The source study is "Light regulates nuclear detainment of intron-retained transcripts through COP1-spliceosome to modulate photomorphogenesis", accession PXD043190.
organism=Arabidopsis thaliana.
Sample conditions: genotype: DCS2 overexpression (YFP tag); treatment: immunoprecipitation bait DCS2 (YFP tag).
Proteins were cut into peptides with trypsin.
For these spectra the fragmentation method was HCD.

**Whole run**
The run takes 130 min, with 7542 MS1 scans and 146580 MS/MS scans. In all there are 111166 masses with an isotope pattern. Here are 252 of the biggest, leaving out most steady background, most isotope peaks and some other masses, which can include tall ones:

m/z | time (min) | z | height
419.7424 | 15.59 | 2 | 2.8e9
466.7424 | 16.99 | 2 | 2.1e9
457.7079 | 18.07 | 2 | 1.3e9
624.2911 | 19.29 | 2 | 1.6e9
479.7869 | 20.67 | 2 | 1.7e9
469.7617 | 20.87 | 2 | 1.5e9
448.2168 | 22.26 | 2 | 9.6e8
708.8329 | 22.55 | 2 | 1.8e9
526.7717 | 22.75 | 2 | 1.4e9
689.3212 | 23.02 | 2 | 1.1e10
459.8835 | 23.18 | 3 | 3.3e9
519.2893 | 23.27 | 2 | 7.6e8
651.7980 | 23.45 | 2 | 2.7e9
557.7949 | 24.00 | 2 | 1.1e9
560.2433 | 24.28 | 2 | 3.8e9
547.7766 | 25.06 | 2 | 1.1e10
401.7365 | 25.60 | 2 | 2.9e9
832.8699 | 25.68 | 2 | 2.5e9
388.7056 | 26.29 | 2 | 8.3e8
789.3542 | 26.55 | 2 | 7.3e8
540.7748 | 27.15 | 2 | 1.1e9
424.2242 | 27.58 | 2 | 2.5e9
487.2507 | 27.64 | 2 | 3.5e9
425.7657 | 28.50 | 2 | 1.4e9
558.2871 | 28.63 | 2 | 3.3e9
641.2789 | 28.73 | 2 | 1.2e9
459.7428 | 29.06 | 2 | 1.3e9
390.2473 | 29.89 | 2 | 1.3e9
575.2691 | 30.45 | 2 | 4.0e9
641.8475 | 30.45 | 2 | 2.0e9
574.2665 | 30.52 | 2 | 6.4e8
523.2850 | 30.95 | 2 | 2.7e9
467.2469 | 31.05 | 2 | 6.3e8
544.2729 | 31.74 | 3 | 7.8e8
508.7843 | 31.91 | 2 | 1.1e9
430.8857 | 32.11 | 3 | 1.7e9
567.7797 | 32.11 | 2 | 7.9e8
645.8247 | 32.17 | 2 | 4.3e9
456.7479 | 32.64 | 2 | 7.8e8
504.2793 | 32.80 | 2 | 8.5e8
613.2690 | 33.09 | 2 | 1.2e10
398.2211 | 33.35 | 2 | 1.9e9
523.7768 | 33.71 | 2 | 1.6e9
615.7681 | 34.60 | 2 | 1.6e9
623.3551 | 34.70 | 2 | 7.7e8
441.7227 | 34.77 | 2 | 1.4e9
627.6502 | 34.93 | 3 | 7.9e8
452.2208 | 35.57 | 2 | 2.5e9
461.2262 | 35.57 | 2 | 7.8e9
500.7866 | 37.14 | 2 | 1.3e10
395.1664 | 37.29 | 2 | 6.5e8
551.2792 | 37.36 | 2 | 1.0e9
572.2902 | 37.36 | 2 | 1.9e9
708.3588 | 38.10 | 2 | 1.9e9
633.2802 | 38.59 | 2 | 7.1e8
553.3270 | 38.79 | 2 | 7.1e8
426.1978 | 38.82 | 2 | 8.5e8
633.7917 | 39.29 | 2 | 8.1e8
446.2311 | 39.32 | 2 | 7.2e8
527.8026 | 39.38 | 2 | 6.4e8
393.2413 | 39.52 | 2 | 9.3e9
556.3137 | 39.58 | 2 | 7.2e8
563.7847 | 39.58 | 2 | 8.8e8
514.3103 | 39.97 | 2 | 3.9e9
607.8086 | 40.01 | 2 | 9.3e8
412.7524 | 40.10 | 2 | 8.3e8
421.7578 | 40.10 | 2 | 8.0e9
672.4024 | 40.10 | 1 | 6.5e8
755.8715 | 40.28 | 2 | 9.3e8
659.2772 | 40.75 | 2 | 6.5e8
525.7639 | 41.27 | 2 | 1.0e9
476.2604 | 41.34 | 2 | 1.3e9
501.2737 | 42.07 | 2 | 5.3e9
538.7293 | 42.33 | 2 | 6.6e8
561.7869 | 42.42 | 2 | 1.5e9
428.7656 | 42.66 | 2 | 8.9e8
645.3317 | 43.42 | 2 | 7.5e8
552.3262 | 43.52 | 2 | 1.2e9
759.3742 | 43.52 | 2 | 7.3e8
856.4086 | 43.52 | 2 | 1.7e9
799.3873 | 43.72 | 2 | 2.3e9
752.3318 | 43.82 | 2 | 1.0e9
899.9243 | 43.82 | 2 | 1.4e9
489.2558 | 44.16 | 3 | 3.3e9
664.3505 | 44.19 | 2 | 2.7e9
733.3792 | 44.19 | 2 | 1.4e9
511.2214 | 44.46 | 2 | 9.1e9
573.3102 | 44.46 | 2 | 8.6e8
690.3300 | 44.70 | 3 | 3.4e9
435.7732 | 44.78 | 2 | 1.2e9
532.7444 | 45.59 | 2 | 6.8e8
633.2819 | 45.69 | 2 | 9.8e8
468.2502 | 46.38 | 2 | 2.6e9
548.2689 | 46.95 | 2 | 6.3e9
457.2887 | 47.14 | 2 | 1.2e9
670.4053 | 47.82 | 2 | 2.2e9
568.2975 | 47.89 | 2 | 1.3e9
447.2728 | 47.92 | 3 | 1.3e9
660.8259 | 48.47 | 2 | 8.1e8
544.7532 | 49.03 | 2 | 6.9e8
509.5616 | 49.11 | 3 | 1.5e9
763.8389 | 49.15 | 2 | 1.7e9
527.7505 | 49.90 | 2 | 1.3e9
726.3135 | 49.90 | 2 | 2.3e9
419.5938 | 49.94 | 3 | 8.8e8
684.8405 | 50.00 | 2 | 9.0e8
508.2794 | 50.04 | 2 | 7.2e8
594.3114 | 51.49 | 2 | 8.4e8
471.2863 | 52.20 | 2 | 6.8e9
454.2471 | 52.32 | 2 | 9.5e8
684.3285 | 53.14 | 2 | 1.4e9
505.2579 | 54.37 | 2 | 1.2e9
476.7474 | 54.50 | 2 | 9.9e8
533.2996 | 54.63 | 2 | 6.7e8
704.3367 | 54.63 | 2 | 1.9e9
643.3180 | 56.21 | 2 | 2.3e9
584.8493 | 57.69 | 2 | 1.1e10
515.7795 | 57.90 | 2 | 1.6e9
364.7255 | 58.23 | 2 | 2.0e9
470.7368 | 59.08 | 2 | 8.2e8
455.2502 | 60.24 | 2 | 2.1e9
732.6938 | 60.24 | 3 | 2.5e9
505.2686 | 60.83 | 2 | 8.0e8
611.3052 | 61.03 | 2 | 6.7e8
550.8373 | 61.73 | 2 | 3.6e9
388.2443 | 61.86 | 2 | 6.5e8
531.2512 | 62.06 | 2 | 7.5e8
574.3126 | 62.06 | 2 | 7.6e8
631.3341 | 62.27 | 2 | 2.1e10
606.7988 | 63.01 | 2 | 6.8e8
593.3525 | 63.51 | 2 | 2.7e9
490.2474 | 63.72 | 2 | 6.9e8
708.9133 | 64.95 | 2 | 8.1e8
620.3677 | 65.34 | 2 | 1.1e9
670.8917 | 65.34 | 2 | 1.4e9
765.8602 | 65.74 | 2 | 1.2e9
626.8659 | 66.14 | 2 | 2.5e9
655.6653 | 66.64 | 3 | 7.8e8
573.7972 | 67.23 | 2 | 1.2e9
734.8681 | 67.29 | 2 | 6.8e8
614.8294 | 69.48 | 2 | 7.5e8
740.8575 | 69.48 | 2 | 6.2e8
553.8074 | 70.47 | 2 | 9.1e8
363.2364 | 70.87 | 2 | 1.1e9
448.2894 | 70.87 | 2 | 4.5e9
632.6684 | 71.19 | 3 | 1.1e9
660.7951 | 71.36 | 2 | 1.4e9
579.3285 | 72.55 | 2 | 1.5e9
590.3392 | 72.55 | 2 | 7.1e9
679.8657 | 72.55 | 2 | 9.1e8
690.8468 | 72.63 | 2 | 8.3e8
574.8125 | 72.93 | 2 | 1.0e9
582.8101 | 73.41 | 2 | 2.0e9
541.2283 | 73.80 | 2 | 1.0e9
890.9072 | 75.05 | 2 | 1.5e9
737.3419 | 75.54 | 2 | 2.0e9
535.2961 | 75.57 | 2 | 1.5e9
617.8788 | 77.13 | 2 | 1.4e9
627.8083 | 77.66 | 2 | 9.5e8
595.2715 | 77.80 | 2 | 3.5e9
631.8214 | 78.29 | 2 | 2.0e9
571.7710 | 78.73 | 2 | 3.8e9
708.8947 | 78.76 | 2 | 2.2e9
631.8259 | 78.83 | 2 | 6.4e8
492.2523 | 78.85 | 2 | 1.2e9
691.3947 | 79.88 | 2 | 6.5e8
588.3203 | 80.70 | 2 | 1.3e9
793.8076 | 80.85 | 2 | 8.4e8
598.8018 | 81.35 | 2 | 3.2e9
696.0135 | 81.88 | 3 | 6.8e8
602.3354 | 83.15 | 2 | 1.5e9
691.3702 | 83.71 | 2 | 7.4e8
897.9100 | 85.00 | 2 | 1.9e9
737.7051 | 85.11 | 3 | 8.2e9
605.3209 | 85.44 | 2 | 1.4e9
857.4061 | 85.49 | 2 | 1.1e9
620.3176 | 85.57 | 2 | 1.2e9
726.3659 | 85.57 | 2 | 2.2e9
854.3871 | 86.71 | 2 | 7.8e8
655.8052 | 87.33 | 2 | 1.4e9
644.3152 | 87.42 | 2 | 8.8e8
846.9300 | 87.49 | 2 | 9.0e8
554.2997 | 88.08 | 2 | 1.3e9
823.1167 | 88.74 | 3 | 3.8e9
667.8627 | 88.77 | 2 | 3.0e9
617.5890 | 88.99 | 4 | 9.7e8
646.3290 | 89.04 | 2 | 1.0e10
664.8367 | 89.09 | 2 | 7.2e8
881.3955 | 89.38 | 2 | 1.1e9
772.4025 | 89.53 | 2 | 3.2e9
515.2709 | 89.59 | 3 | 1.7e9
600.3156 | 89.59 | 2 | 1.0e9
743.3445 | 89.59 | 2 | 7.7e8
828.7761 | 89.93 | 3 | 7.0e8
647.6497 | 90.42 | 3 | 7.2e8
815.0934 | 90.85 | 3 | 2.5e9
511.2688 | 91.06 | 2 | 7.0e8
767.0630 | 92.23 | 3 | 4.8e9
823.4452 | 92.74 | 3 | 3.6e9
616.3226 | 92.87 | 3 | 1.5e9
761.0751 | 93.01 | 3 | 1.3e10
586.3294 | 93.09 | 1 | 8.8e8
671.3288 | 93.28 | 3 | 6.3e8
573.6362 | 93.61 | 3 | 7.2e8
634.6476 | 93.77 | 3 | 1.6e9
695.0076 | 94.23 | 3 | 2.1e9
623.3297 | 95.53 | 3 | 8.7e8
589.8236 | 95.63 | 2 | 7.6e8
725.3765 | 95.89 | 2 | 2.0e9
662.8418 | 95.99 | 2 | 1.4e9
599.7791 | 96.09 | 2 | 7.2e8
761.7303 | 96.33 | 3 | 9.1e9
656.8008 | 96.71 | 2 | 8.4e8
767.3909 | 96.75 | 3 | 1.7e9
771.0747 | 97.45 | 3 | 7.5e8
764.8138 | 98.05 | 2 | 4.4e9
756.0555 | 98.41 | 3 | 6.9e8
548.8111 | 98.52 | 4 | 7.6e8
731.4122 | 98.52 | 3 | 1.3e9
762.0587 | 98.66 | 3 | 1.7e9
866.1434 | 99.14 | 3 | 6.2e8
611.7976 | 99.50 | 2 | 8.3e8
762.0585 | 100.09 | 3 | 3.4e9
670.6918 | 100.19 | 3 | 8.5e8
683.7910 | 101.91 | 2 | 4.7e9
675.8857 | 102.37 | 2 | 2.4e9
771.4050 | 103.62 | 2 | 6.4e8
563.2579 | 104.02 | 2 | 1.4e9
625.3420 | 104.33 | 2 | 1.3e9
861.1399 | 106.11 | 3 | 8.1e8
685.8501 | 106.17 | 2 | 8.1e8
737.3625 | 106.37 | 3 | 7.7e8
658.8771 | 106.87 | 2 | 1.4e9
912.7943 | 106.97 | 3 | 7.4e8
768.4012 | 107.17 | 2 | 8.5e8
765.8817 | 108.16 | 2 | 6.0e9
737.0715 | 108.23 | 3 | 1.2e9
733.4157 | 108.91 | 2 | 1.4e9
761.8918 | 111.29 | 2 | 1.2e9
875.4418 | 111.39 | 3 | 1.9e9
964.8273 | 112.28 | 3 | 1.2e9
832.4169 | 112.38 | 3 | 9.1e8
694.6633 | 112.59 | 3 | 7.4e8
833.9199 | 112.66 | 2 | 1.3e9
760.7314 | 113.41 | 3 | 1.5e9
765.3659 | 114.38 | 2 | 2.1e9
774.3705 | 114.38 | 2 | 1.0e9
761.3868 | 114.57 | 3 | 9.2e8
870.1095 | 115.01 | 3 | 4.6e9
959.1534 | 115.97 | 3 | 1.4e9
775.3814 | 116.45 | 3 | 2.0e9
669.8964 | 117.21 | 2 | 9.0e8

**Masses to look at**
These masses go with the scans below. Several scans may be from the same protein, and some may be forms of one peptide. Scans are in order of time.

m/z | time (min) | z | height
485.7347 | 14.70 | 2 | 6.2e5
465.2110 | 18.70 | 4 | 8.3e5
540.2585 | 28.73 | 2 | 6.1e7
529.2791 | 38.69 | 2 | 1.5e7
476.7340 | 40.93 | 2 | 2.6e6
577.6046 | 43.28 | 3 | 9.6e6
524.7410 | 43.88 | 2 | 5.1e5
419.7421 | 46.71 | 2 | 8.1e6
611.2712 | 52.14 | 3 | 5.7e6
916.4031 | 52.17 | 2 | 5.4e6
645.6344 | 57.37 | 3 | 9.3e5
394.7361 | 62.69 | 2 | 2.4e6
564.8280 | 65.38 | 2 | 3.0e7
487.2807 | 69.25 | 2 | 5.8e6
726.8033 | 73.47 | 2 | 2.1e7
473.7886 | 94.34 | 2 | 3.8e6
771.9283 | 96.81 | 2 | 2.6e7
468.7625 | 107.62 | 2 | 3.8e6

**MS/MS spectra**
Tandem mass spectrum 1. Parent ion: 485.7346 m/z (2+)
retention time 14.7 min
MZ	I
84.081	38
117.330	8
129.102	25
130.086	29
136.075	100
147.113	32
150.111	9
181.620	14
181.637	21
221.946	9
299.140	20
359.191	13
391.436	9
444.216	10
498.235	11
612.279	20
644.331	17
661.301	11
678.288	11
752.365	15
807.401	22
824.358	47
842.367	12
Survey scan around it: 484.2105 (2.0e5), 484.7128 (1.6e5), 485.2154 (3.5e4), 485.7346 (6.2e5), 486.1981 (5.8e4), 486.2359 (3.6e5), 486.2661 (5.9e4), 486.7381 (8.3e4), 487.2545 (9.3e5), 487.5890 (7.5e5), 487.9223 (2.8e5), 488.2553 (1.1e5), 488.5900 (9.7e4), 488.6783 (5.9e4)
Peak identities: 147.113 y(1), 359.191 y(3), 644.331 y(5), 807.401 y(6), 612.279 b(4), 824.358 b(6), 129.102 y(1)-H2O, 130.086 y(1)-NH3, 299.140 a(2), 84.081 immonium K-NH3, 136.075 immonium Y
Matches:
#1 YYREPDK, 95%
From: sn-2 acyl-lipid omega-3 desaturase (ferredoxin), chloroplastic (FAD7, P46310)

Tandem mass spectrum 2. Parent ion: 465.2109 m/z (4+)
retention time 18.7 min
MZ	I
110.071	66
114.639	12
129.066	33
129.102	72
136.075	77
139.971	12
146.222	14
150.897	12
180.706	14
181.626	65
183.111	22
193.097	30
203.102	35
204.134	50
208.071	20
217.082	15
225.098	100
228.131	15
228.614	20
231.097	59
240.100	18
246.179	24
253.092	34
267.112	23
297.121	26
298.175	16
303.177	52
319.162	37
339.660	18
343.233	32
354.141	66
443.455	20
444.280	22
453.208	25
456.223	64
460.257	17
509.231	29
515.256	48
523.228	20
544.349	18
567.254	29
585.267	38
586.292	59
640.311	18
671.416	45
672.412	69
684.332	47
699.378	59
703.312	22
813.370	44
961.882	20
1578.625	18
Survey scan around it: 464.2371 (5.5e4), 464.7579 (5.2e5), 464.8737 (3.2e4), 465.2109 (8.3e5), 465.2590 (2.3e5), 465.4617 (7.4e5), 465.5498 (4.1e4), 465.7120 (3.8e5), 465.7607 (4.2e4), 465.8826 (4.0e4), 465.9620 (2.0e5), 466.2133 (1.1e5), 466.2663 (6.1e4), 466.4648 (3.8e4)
Peak identities: 204.134 y(2), 319.162 y(3), 456.223 y(4), 228.614 y(4)^2, 585.267 y(5), 684.332 y(6), 813.370 y(7), 703.312 y(12)^2, 443.455 y(15)^4, 225.098 b(2), 354.141 b(3), 453.208 b(4), 523.228 b(9)^2, 129.102 y(1)-H2O, 567.254 y(5)-H2O, 339.660 b(6)-H2O^2, 110.071 immonium H, 136.075 immonium Y
Matches:
#1 SHEVKDEGYEVEHDGK, 99%
From: Serine/threonine-protein phosphatase 5 (PAPP5, Q84XU2)

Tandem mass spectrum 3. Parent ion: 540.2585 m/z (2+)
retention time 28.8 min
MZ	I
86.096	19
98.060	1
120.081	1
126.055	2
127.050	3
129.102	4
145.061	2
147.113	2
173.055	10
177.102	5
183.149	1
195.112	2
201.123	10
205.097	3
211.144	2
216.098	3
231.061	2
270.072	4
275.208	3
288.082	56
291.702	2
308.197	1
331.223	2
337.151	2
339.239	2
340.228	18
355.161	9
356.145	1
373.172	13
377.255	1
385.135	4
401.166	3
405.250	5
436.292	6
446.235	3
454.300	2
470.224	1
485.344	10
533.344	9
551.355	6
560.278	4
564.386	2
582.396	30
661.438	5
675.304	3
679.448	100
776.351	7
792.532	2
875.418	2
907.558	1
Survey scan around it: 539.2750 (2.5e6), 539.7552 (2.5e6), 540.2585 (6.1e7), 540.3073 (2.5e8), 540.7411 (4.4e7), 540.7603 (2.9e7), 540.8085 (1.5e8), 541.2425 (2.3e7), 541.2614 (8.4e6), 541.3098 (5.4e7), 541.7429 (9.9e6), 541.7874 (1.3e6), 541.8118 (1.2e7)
Peak identities: 446.235 y(4), 560.278 y(5), 675.304 y(6), 776.351 y(7), 875.418 y(8), 205.097 b(2), 177.102 a(2), 120.081 immonium F
Matches:
#1 GFVTDNPSSR, 85%
From: hypothetical protein (At1g52510, A0A178W824)

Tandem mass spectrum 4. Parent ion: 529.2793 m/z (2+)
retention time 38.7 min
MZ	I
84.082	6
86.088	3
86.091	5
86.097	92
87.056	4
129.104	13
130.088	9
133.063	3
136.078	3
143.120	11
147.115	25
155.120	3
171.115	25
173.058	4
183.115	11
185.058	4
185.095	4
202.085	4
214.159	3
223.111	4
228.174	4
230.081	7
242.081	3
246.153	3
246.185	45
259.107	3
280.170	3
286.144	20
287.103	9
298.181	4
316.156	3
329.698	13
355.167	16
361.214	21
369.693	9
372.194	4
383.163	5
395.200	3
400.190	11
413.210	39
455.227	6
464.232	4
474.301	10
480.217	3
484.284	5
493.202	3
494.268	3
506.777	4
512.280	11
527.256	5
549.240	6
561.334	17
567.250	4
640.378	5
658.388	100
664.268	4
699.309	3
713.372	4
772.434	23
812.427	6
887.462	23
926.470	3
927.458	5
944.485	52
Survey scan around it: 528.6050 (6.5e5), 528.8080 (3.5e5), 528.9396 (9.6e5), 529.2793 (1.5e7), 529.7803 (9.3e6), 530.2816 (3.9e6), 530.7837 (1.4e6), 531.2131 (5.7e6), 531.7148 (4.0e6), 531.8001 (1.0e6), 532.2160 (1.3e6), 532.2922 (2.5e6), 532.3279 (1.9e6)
Peak identities: 147.115 y(1), 246.185 y(2), 361.214 y(3), 474.301 y(4), 561.334 y(5), 658.388 y(6), 329.698 y(6)^2, 772.434 y(7), 887.462 y(8), 944.485 y(9), 171.115 b(2), 286.144 b(3), 400.190 b(4), 129.104 y(1)-H2O, 130.088 y(1)-NH3, 228.174 y(2)-H2O, 640.378 y(6)-H2O, 926.470 y(9)-H2O, 927.458 y(9)-NH3, 464.232 y(9)-NH3^2, 383.163 b(4)-NH3, 480.217 b(5)-NH3, 567.250 b(6)-NH3, 143.120 a(2), 372.194 a(4), 173.058 GD internal, 185.095 PS internal, 202.085 DN-CO internal, 230.081 DN internal, 280.170 PSI-H2O internal, 287.103 GDN internal, 298.181 PSI internal, 316.156 SID internal, 413.210 PSID internal, 512.280 PSIDV internal, 84.082 immonium K-NH3, 86.097 immonium L/I, 87.056 immonium N
Matches:
#1 LGDNPSIDVK, 99%
From: ATP synthase subunit gamma, mitochondrial (ATPC, Q96250)

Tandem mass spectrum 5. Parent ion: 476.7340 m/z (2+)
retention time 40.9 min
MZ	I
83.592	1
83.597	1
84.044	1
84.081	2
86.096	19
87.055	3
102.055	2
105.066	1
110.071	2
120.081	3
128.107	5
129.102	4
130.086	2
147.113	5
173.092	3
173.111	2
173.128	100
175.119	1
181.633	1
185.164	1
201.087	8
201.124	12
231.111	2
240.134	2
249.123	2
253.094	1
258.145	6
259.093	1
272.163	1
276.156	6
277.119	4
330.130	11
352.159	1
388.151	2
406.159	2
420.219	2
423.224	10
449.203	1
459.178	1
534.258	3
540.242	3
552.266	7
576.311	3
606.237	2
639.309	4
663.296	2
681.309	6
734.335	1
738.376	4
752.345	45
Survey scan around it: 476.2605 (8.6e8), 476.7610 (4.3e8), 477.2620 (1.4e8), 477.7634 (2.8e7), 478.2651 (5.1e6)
Peak identities: 147.113 y(1), 276.156 y(2), 423.224 y(3), 552.266 y(4), 681.309 y(5), 752.345 y(6), 201.124 b(2), 272.163 b(3), 129.102 y(1)-H2O, 130.086 y(1)-NH3, 258.145 y(2)-H2O, 534.258 y(4)-H2O, 663.296 y(5)-H2O, 734.335 y(6)-H2O, 173.128 a(2), 173.092 AE-CO internal, 201.087 AE internal, 249.123 EF-CO internal, 259.093 EE internal, 277.119 EF internal, 330.130 AEE internal, 388.151 EEF-H2O internal, 406.159 EEF internal, 84.044 immonium E-H2O, 84.081 immonium K-NH3, 86.096 immonium L/I, 102.055 immonium E, 120.081 immonium F
Matches:
#1 SIAEEFEK, 99%
From: hypothetical protein (At1g52510, A0A178W824)

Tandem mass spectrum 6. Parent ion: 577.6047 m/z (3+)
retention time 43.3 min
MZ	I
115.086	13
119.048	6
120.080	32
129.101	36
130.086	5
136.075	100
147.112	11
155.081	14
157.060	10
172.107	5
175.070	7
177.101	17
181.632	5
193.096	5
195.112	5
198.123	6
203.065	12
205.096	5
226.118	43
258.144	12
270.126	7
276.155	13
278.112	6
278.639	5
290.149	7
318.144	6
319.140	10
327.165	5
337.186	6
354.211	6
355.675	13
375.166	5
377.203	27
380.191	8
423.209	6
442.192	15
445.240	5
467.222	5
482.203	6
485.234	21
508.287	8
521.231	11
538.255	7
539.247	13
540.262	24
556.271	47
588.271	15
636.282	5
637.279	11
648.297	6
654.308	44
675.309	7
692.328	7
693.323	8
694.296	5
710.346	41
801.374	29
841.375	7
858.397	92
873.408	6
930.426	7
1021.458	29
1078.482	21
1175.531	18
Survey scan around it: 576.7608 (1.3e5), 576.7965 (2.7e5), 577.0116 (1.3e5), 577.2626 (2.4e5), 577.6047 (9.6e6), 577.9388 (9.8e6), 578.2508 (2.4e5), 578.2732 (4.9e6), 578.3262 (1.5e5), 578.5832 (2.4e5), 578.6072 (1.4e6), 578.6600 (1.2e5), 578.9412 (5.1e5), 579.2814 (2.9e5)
Peak identities: 147.112 y(1), 276.155 y(2), 377.203 y(3), 540.262 y(4), 654.308 y(5), 801.374 y(6), 858.397 y(7), 1021.458 y(8), 1078.482 y(9), 1175.531 y(10), 588.271 y(10)^2, 203.065 b(2), 556.271 b(5), 278.639 b(5)^2, 327.165 b(6)^2, 710.346 b(7), 355.675 b(7)^2, 873.408 b(8), 930.426 b(9), 539.247 b(10)^2, 129.101 y(1)-H2O, 130.086 y(1)-NH3, 258.144 y(2)-H2O, 637.279 y(5)-NH3, 319.140 y(5)-NH3^2, 841.375 y(7)-NH3, 538.255 b(5)-H2O, 270.126 b(5)-NH3^2, 692.328 b(7)-H2O, 693.323 b(7)-NH3, 175.070 a(2), 155.081 PG internal, 177.101 GF-CO internal, 198.123 PQ-CO internal, 205.096 GF internal, 226.118 PQ internal, 278.112 NY internal, 318.144 PGY internal, 354.211 KPQ internal, 375.166 PGYG internal, 380.191 PQPG internal, 482.203 YGFN internal, 120.080 immonium F, 136.075 immonium Y
Matches:
#1 SDKPQPGYGFNYTEK, 99%
From: hypothetical protein (At1g52510, A0A178W824)

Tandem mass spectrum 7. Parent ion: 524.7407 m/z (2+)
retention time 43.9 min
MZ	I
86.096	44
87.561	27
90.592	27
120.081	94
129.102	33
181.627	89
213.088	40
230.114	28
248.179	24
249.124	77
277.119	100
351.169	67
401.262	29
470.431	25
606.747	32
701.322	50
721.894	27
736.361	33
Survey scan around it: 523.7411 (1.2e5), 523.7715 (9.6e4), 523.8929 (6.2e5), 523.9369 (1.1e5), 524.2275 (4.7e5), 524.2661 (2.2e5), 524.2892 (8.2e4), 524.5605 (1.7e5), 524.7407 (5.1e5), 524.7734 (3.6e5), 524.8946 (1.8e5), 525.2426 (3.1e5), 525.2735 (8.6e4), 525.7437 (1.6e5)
Peak identities: 230.114 y(2), 701.322 y(6), 351.169 y(6)^2, 277.119 b(2), 213.088 y(2)-NH3, 249.124 a(2), 120.081 immonium F
Matches:
#1 FEAPDMKPN, 70%
From: Serine/threonine-protein phosphatase 5 (PAPP5, Q84XU2), if the peptide is right

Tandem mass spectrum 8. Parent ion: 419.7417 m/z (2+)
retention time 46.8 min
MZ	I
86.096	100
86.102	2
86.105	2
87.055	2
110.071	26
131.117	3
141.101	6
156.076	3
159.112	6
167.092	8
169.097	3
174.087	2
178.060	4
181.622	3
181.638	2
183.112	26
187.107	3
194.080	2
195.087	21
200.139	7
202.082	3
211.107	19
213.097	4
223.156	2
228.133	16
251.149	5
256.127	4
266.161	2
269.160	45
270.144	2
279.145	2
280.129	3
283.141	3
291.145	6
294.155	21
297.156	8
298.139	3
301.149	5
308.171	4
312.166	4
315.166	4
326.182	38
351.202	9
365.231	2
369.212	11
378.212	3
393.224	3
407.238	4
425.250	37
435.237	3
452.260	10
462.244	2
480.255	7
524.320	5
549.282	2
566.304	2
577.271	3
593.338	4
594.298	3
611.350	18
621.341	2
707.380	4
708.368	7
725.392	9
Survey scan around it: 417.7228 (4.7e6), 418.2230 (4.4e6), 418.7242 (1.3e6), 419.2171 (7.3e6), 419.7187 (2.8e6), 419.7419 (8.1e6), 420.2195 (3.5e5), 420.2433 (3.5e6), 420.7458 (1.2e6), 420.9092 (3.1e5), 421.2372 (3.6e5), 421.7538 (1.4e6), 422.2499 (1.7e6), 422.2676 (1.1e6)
Peak identities: 269.160 y(2), 326.182 y(3), 425.250 y(4), 524.320 y(5), 611.350 y(6), 725.392 y(7), 228.133 b(2), 315.166 b(3), 707.380 b(7), 251.149 y(2)-H2O, 308.171 y(3)-H2O, 407.238 y(4)-H2O, 593.338 y(6)-H2O, 708.368 y(7)-NH3, 211.107 b(2)-NH3, 297.156 b(3)-H2O, 298.139 b(3)-NH3, 200.139 a(2), 159.112 SV-CO internal, 167.092 GH-CO internal, 169.097 SV-H2O internal, 174.087 NS-CO internal, 187.107 SV internal, 195.087 GH internal, 202.082 NS internal, 283.141 NSV-H2O internal, 294.155 VGH internal, 301.149 NSV internal, 393.224 VVGH internal, 86.096 immonium L/I, 87.055 immonium N, 110.071 immonium H
Matches:
#1 LNSVVGHL, 95%
#2 LNSVVGHI, 5%
The sequence fits with Ile and with Leu.
From: sn-2 acyl-lipid omega-3 desaturase (ferredoxin), chloroplastic (FAD7, P46310) (or a close relative)

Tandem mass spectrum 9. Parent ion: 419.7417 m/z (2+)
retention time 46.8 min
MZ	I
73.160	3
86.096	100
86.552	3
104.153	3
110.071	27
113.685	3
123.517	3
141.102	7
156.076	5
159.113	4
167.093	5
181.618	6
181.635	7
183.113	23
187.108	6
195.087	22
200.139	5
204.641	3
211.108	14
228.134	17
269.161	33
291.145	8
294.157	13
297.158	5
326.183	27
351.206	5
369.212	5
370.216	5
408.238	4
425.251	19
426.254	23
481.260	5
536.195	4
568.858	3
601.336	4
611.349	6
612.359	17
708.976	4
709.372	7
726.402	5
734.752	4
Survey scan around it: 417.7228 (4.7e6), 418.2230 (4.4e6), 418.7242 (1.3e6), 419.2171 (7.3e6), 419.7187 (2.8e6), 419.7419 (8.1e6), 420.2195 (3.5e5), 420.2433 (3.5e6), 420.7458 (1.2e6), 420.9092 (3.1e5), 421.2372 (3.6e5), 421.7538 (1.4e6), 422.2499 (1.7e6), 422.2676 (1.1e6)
Same precursor as scan 8 and at about the same time. Recurring here: scan 8's b(2), y(2), y(3), y(4) and y(6).
Peak identities: 269.161 y(2), 326.183 y(3), 425.251 y(4), 611.349 y(6), 228.134 b(2), 211.108 b(2)-NH3, 297.158 b(3)-H2O, 200.139 a(2), 159.113 SV-CO internal, 167.093 GH-CO internal, 187.108 SV internal, 195.087 GH internal, 294.157 VGH internal, 86.096 immonium L/I, 110.071 immonium H
Matches:
#1 LNSVVGHL, 90%
#2 LNSVVGHI, 5%
The sequence fits with Ile and with Leu.
From: sn-2 acyl-lipid omega-3 desaturase (ferredoxin), chloroplastic (FAD7, P46310) (or a close relative)

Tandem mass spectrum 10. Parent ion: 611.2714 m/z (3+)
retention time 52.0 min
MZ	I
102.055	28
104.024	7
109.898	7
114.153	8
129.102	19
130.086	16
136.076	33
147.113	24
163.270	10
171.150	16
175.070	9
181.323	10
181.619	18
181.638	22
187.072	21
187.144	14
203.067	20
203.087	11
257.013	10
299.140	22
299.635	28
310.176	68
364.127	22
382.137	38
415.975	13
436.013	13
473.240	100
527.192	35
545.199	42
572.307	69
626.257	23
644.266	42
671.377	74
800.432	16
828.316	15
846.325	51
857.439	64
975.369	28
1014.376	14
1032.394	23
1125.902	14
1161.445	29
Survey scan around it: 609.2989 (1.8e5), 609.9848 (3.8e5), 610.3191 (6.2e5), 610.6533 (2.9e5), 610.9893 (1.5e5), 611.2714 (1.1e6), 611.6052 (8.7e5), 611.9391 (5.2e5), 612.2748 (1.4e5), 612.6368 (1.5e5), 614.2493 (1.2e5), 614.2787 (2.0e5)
Peak identities: 147.113 y(1), 310.176 y(2), 473.240 y(3), 572.307 y(4), 671.377 y(5), 857.439 y(7), 382.137 b(3), 545.199 b(4), 644.266 b(5), 846.325 b(7), 975.369 b(8), 1032.394 b(9), 1161.445 b(10), 129.102 y(1)-H2O, 130.086 y(1)-NH3, 364.127 b(3)-H2O, 527.192 b(4)-H2O, 626.257 b(5)-H2O, 828.316 b(7)-H2O, 1014.376 b(9)-H2O, 102.055 a(1), 175.070 SD-CO internal, 187.072 EG internal, 203.067 SD internal, 136.076 immonium Y
Matches:
#1 EDHYVSDEGEVVYYK, 99%
From: sn-2 acyl-lipid omega-3 desaturase (ferredoxin), chloroplastic (FAD7, P46310)

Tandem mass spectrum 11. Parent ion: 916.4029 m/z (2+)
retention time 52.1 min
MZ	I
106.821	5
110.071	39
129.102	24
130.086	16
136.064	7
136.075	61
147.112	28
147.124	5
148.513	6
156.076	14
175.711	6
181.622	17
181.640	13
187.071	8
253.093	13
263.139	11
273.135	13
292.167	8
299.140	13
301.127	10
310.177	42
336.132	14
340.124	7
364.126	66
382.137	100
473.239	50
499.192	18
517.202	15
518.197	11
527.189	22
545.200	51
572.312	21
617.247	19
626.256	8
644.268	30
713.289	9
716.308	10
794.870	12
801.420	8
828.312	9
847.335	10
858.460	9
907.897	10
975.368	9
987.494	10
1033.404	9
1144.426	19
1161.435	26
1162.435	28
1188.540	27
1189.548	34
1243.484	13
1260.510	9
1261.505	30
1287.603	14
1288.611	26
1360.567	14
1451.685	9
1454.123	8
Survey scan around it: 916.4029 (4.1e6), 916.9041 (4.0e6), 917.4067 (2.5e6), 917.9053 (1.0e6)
The same neutral mass as scan 10, in a different charge state and at about the same time. The peaks in common include scan 10's b(4), b(5), b(8), b(10), y(1), y(2), y(3) and y(4).
Peak identities: 147.112 y(1), 310.177 y(2), 473.239 y(3), 572.312 y(4), 1188.540 y(10), 1287.603 y(11), 382.137 b(3), 545.200 b(4), 644.268 b(5), 975.368 b(8), 1161.435 b(10), 1260.510 b(11), 129.102 y(1)-H2O, 130.086 y(1)-NH3, 292.167 y(2)-H2O, 364.126 b(3)-H2O, 527.189 b(4)-H2O, 626.256 b(5)-H2O, 713.289 b(6)-H2O, 828.312 b(7)-H2O, 517.202 a(4), 907.897 precursor-NH3^2, 187.071 EG internal, 253.093 DH internal, 263.139 YV internal, 273.135 HY-CO internal, 301.127 HY internal, 110.071 immonium H, 136.075 immonium Y, 1162.435 b(10) iso1, 1189.548 y(10) iso1
Matches:
#1 EDHYVSDEGEVVYYK, 99%
From: sn-2 acyl-lipid omega-3 desaturase (ferredoxin), chloroplastic (FAD7, P46310)

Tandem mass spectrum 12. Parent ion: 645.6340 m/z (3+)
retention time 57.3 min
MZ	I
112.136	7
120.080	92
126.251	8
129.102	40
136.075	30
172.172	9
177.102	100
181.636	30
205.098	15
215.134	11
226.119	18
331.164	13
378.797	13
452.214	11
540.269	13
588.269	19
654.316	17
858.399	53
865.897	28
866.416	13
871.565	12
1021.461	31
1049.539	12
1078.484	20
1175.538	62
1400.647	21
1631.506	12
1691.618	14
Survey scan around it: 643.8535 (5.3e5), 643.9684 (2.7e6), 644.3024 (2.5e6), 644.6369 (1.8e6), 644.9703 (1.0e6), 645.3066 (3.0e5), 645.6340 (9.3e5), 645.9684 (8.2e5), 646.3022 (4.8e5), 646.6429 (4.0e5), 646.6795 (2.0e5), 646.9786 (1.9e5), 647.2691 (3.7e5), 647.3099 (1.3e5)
Compared with scan 6, the neutral mass is about 204.09 Da heavier. The peaks in common include scan 6's y(4), y(5), y(7), y(8), y(9), y(10) and y(10)^2.
Peak identities: 540.269 y(4), 654.316 y(5), 858.399 y(7), 1021.461 y(8), 1078.484 y(9), 1175.538 y(10), 588.269 y(10)^2, 1400.647 y(12), 865.897 y(15)^2, 205.098 b(2), 129.102 y(1)-H2O, 177.102 a(2), 226.119 PQ internal, 331.164 SDK internal, 120.080 immonium F, 136.075 immonium Y
Matches:
#1 GFSDKPQPGYGFNYTEK, 99%
From: hypothetical protein (At1g52510, A0A178W824)

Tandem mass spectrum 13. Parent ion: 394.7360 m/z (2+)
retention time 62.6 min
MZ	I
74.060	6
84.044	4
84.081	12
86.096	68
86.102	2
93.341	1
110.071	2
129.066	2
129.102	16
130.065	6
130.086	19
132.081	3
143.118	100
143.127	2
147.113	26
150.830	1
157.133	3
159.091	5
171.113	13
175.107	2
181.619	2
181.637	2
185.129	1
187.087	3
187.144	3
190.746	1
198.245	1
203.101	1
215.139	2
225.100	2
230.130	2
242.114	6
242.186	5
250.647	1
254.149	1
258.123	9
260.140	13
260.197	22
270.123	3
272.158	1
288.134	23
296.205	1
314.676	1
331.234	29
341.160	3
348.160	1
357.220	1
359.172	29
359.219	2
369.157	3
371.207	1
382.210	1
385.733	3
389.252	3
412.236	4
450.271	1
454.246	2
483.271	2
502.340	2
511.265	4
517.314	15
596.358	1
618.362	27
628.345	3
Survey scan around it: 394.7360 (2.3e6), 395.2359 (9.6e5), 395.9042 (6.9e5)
Peak identities: 147.113 y(1), 260.197 y(2), 331.234 y(3), 517.314 y(4), 618.362 y(5), 171.113 b(2), 272.158 b(3), 129.102 y(1)-H2O, 130.086 y(1)-NH3, 242.186 y(2)-H2O, 250.647 y(4)-NH3^2, 357.220 y(6)-H2O^2, 254.149 b(3)-H2O, 511.265 b(5)-H2O, 143.118 a(2), 385.733 precursor-H2O^2, 157.133 AL-CO internal, 185.129 AL internal, 187.144 LT-CO internal, 215.139 LT internal, 230.130 WA-CO internal, 258.123 WA internal, 260.140 TW-CO internal, 270.123 TW-H2O internal, 288.134 TW internal, 341.160 TWA-H2O internal, 359.172 TWA internal, 371.207 WAL internal, 74.060 immonium T, 84.081 immonium K-NH3, 86.096 immonium L/I, 159.091 immonium W
Matches:
#1 GLTWALK, 98%
From: hypothetical protein (At1g52510, A0A178W824)

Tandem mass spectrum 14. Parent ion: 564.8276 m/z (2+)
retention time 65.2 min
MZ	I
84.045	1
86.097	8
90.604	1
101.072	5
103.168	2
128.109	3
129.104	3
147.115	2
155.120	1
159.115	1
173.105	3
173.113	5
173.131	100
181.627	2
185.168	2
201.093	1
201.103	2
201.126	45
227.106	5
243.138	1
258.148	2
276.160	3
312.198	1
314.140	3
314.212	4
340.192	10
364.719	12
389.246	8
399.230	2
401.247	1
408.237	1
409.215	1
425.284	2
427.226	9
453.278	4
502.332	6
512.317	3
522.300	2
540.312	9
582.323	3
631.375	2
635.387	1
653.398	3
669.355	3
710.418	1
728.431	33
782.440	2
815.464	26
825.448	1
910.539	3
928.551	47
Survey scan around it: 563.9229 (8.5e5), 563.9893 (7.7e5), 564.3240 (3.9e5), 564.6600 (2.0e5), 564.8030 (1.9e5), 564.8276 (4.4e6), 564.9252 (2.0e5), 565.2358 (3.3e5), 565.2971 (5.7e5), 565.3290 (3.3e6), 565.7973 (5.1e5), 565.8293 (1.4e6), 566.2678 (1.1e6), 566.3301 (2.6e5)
Peak identities: 147.115 y(1), 276.160 y(2), 389.246 y(3), 502.332 y(4), 631.375 y(5), 728.431 y(6), 364.719 y(6)^2, 815.464 y(7), 408.237 y(7)^2, 928.551 y(8), 201.126 b(2), 314.212 b(3), 401.247 b(4), 129.104 y(1)-H2O, 258.148 y(2)-H2O, 710.418 y(6)-H2O, 399.230 y(7)-H2O^2, 910.539 y(8)-H2O, 173.131 a(2), 227.106 PE internal, 243.138 EI internal, 314.140 SPE internal, 340.192 PEI internal, 427.226 LSPE internal, 453.278 PEII internal, 582.323 PEIIE internal, 84.045 immonium E-H2O, 86.097 immonium L/I
Matches:
#1 TVLSPEIIEK, 99%
From: ATP synthase subunit gamma, mitochondrial (ATPC, Q96250)

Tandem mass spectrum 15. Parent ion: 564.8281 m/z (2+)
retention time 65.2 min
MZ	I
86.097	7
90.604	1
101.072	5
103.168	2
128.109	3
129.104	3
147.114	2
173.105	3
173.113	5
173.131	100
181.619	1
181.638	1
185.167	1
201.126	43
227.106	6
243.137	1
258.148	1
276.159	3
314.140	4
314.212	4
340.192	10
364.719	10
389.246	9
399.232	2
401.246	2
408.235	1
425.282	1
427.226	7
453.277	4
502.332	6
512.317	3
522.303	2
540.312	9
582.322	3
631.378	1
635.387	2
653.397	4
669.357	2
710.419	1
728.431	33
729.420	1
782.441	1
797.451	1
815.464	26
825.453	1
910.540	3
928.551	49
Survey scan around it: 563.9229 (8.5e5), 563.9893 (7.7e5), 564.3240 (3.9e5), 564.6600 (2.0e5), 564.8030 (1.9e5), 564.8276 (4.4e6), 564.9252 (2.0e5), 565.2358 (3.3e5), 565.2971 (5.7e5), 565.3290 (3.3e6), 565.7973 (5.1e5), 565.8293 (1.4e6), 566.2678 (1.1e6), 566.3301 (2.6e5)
The same precursor as scan 14 and at about the same time. Recurring here: that scan's y(3), y(4), y(5), y(6), y(6)^2, y(7), y(7)^2 and y(8).
Peak identities: 147.114 y(1), 276.159 y(2), 389.246 y(3), 502.332 y(4), 631.378 y(5), 728.431 y(6), 364.719 y(6)^2, 815.464 y(7), 408.235 y(7)^2, 928.551 y(8), 201.126 b(2), 314.212 b(3), 401.246 b(4), 129.104 y(1)-H2O, 258.148 y(2)-H2O, 710.419 y(6)-H2O, 797.451 y(7)-H2O, 399.232 y(7)-H2O^2, 910.540 y(8)-H2O, 173.131 a(2), 227.106 PE internal, 243.137 EI internal, 314.140 SPE internal, 340.192 PEI internal, 427.226 LSPE internal, 453.277 PEII internal, 582.322 PEIIE internal, 86.097 immonium L/I
Matches:
#1 TVLSPEIIEK, 99%
From: ATP synthase subunit gamma, mitochondrial (ATPC, Q96250)

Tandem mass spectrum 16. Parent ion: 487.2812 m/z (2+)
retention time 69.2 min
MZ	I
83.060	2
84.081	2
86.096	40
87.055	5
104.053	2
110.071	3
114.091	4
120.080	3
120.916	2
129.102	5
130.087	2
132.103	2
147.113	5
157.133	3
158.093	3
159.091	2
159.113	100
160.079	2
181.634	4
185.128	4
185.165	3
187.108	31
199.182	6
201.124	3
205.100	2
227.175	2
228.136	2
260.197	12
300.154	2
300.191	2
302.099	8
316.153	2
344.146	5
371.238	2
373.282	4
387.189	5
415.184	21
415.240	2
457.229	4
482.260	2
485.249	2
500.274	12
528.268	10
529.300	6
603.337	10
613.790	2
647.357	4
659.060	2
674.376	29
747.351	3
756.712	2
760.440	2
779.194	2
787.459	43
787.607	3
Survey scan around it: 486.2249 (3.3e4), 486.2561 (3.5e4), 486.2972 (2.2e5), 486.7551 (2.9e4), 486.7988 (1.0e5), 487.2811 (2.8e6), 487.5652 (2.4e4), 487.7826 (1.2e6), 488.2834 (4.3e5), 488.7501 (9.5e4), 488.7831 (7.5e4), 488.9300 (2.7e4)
Peak identities: 147.113 y(1), 260.197 y(2), 373.282 y(3), 603.337 y(5), 674.376 y(6), 787.459 y(7), 187.108 b(2), 300.191 b(3), 129.102 y(1)-H2O, 130.087 y(1)-NH3, 159.113 a(2), 157.133 LA-CO internal, 185.128 LA internal, 199.182 IL-CO internal, 227.175 IL internal, 300.154 LAD internal, 302.099 ADD internal, 344.146 DDI internal, 415.184 LADD internal, 457.229 DDIL internal, 84.081 immonium K-NH3, 86.096 immonium L/I
Matches:
#1 SVLADDILK, 99%
From: ATP synthase subunit gamma, mitochondrial (ATPC, Q96250)

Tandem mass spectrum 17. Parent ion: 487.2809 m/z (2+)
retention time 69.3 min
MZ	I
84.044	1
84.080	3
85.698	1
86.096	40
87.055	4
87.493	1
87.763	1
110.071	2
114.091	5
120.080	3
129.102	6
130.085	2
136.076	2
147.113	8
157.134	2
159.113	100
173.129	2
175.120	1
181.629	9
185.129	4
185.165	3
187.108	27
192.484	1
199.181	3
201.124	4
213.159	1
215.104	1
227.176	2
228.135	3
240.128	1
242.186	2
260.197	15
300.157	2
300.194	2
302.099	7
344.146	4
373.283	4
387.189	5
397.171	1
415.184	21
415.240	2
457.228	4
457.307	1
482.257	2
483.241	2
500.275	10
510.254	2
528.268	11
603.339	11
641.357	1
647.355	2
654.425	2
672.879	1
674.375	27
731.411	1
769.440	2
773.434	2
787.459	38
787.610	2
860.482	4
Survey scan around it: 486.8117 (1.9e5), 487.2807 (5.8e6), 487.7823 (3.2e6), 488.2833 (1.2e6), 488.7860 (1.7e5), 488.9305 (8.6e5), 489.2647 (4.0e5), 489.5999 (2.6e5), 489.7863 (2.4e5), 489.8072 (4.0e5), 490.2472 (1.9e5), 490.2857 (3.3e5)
Same precursor as scan 16 and at about the same time. The peaks in common include that scan's b(2), b(3), y(1), y(2), y(3), y(5), y(6) and y(7).
Peak identities: 147.113 y(1), 260.197 y(2), 373.283 y(3), 603.339 y(5), 674.375 y(6), 787.459 y(7), 187.108 b(2), 300.194 b(3), 129.102 y(1)-H2O, 130.085 y(1)-NH3, 242.186 y(2)-H2O, 769.440 y(7)-H2O, 159.113 a(2), 157.134 LA-CO internal, 185.129 LA internal, 185.165 VL-CO internal, 199.181 IL-CO internal, 213.159 VL internal, 227.176 IL internal, 300.157 LAD internal, 302.099 ADD internal, 344.146 DDI internal, 415.184 LADD internal, 457.228 DDIL internal, 84.080 immonium K-NH3, 86.096 immonium L/I
Matches:
#1 SVLADDILK, 99%
From: ATP synthase subunit gamma, mitochondrial (ATPC, Q96250)

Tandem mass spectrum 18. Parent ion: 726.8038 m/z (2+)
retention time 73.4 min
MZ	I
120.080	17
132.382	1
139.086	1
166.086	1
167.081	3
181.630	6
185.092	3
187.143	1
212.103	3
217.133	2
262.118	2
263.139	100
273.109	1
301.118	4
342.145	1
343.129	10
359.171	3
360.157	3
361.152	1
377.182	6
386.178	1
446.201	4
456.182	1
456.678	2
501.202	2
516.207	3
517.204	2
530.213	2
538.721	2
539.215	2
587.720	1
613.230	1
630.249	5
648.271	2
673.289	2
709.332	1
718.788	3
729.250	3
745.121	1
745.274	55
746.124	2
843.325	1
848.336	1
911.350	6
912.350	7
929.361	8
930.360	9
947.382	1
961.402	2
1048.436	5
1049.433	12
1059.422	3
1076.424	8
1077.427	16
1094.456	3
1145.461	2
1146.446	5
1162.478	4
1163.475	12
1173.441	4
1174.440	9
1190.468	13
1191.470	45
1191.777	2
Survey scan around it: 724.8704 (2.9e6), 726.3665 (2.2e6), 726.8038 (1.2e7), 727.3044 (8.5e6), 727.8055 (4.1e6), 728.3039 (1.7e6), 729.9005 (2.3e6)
Peak identities: 166.086 y(1), 263.139 y(2), 377.182 y(3), 386.178 b(3), 501.202 b(4), 630.249 b(5), 745.274 b(6), 929.361 b(8), 1076.424 b(9), 538.721 b(9)^2, 1190.468 b(10), 359.171 y(3)-H2O, 360.157 y(3)-NH3, 1049.433 y(9)-H2O, 911.350 b(8)-H2O, 456.182 b(8)-H2O^2, 1173.441 b(10)-NH3, 1048.436 a(9), 1162.478 a(10), 167.081 PS-H2O internal, 185.092 PS internal, 212.103 NP internal, 262.118 FN internal, 446.201 PSFN internal, 516.207 DRDE internal, 120.080 immonium F, 930.360 b(8) iso1
Matches:
#1 NDRDEDPSFNPF, 99%
From: hypothetical protein (At1g52510, A0A178W824)

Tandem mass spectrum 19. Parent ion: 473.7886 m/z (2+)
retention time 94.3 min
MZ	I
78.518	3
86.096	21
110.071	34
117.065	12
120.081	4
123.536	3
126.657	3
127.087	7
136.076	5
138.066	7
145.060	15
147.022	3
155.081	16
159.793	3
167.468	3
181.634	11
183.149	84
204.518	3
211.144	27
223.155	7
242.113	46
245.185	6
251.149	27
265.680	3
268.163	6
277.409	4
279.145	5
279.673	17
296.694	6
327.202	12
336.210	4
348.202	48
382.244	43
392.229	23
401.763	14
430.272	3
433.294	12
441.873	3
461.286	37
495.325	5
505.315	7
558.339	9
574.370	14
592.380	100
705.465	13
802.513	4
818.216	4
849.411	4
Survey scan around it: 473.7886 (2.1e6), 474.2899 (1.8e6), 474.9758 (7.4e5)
Peak identities: 245.185 y(2), 382.244 y(3), 495.325 y(4), 592.380 y(5), 296.694 y(5)^2, 705.465 y(6), 802.513 y(7), 401.763 y(7)^2, 430.272 y(8)^2, 145.060 b(2), 242.113 b(3), 117.065 a(2), 127.087 GP-CO internal, 155.081 GP internal, 183.149 PL-CO internal, 211.144 PL internal, 223.155 LH-CO internal, 251.149 LH internal, 268.163 GPL internal, 348.202 PLH internal, 461.286 LPLH internal, 558.339 PLPLH internal, 86.096 immonium L/I, 110.071 immonium H
Matches:
#1 SGPLPLHLL, 99%
From: sn-2 acyl-lipid omega-3 desaturase (ferredoxin), chloroplastic (FAD7, P46310) (or a close relative)

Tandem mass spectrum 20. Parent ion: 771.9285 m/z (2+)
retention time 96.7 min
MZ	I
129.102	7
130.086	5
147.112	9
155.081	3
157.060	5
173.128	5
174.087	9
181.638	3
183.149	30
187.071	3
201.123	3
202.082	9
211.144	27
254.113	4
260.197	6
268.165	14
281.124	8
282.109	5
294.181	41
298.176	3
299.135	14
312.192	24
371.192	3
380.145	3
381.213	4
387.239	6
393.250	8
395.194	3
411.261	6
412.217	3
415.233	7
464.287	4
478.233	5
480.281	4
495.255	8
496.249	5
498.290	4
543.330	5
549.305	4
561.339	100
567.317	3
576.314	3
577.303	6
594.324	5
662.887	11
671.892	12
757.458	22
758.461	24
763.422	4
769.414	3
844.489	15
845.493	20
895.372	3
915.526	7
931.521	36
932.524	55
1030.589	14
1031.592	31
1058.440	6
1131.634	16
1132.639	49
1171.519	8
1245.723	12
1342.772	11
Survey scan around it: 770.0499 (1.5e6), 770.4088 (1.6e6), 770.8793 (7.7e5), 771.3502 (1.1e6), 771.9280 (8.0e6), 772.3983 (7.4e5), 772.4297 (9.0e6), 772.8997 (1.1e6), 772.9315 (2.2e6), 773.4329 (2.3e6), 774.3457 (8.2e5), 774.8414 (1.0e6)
Peak identities: 147.112 y(1), 294.181 y(2), 464.287 y(4), 561.339 y(5), 757.458 y(7), 844.489 y(8), 931.521 y(9), 1030.589 y(10), 1131.634 y(11), 202.082 b(2), 299.135 b(3), 412.217 b(4), 129.102 y(1)-H2O, 130.086 y(1)-NH3, 281.124 b(3)-H2O, 282.109 b(3)-NH3, 395.194 b(4)-NH3, 495.255 b(5)-H2O, 594.324 b(6)-H2O, 174.087 a(2), 763.422 precursor-NH3^2, 155.081 PG internal, 173.128 TV-CO internal, 183.149 PL-CO internal, 201.123 TV internal, 211.144 PL internal, 268.165 PGL internal, 298.176 SPL internal, 312.192 PLT internal, 371.192 VSSP internal, 381.213 SPVP internal, 411.261 PLTV internal, 415.233 PGLF internal, 498.290 PLTVS internal
Matches:
#1 NSPLTVSSPVPGLFK, 99%
From: hypothetical protein (At1g52510, A0A178W824)

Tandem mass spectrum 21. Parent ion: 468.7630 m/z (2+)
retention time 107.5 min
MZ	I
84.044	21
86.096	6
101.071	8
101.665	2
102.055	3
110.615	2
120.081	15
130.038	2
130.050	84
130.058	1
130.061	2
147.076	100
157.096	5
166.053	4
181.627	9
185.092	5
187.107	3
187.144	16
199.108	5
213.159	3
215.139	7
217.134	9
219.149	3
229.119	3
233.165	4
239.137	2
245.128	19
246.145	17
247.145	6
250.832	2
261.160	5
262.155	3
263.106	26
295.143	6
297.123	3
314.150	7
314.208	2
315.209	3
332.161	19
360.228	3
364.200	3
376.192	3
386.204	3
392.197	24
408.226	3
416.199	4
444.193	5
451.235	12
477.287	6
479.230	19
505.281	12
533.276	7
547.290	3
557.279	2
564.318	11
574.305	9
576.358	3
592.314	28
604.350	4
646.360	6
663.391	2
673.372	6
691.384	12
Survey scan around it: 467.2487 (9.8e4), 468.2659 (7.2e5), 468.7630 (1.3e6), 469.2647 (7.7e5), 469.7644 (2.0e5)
Peak identities: 147.076 y(1), 246.145 y(2), 185.092 b(2), 332.161 b(3), 479.230 b(4), 592.314 b(5), 691.384 b(6), 130.050 y(1)-NH3, 229.119 y(2)-NH3, 314.150 b(3)-H2O, 574.305 b(5)-H2O, 673.372 b(6)-H2O, 157.096 a(2), 451.235 a(4), 564.318 a(5), 663.391 a(6), 213.159 LV internal, 217.134 PF-CO internal, 233.165 FL-CO internal, 245.128 PF internal, 261.160 FL internal, 295.143 FF internal, 360.228 FLV internal, 392.197 PFF internal, 408.226 FFL internal, 505.281 PFFL internal, 604.350 PFFLV internal, 84.044 immonium Q-NH3, 86.096 immonium L/I, 101.071 immonium Q, 120.081 immonium F
Matches:
#1 SPFFLVVQ, 99%
From: hypothetical protein (At1g52510, A0A178W824)

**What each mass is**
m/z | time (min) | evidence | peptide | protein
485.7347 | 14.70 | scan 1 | YYREPDK | FAD7
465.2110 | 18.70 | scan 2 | SHEVKDEGYEVEHDGK | PAPP5
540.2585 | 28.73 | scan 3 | GFVTDNPSSR | hypothetical protein (A0A178W824)
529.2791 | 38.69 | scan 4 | LGDNPSIDVK | ATPC
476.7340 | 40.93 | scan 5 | SIAEEFEK | hypothetical protein (A0A178W824)
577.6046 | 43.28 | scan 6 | SDKPQPGYGFNYTEK | hypothetical protein (A0A178W824)
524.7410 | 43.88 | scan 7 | FEAPDMKPN (uncertain) | PAPP5, if the peptide is right
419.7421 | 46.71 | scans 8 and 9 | LNSVVGHL | FAD7 (or a close relative)
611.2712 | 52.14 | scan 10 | EDHYVSDEGEVVYYK | FAD7
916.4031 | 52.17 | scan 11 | EDHYVSDEGEVVYYK | FAD7
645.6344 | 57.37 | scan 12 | GFSDKPQPGYGFNYTEK | hypothetical protein (A0A178W824)
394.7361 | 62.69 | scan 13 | GLTWALK | hypothetical protein (A0A178W824)
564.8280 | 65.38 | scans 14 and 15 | TVLSPEIIEK | ATPC
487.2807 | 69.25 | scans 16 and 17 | SVLADDILK | ATPC
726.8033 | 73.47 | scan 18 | NDRDEDPSFNPF | hypothetical protein (A0A178W824)
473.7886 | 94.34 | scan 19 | SGPLPLHLL | FAD7 (or a close relative)
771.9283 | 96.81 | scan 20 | NSPLTVSSPVPGLFK | hypothetical protein (A0A178W824)
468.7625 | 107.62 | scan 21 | SPFFLVVQ | hypothetical protein (A0A178W824)

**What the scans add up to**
- Scans 1, 8, 9, 10, 11 and 19: 4 peptides of sn-2 acyl-lipid omega-3 desaturase (ferredoxin), chloroplastic (FAD7, P46310). These scans cover residues 176-183, 394-409 and 418-432 of its 446 residues. 2 of the peptides could also come from a close relative.
- Scans 3, 5, 6, 12, 13, 18, 20 and 21: 8 peptides of hypothetical protein (At1g52510, A0A178W824). These scans cover residues 52-73, 164-180, 197-204, 212-218, 230-244 and 339-346 of its 380 residues.
- Scans 4, 14, 15, 16 and 17: 3 peptides of ATP synthase subunit gamma, mitochondrial (ATPC, Q96250). These scans cover residues 94-103, 181-189 and 215-224 of its 325 residues.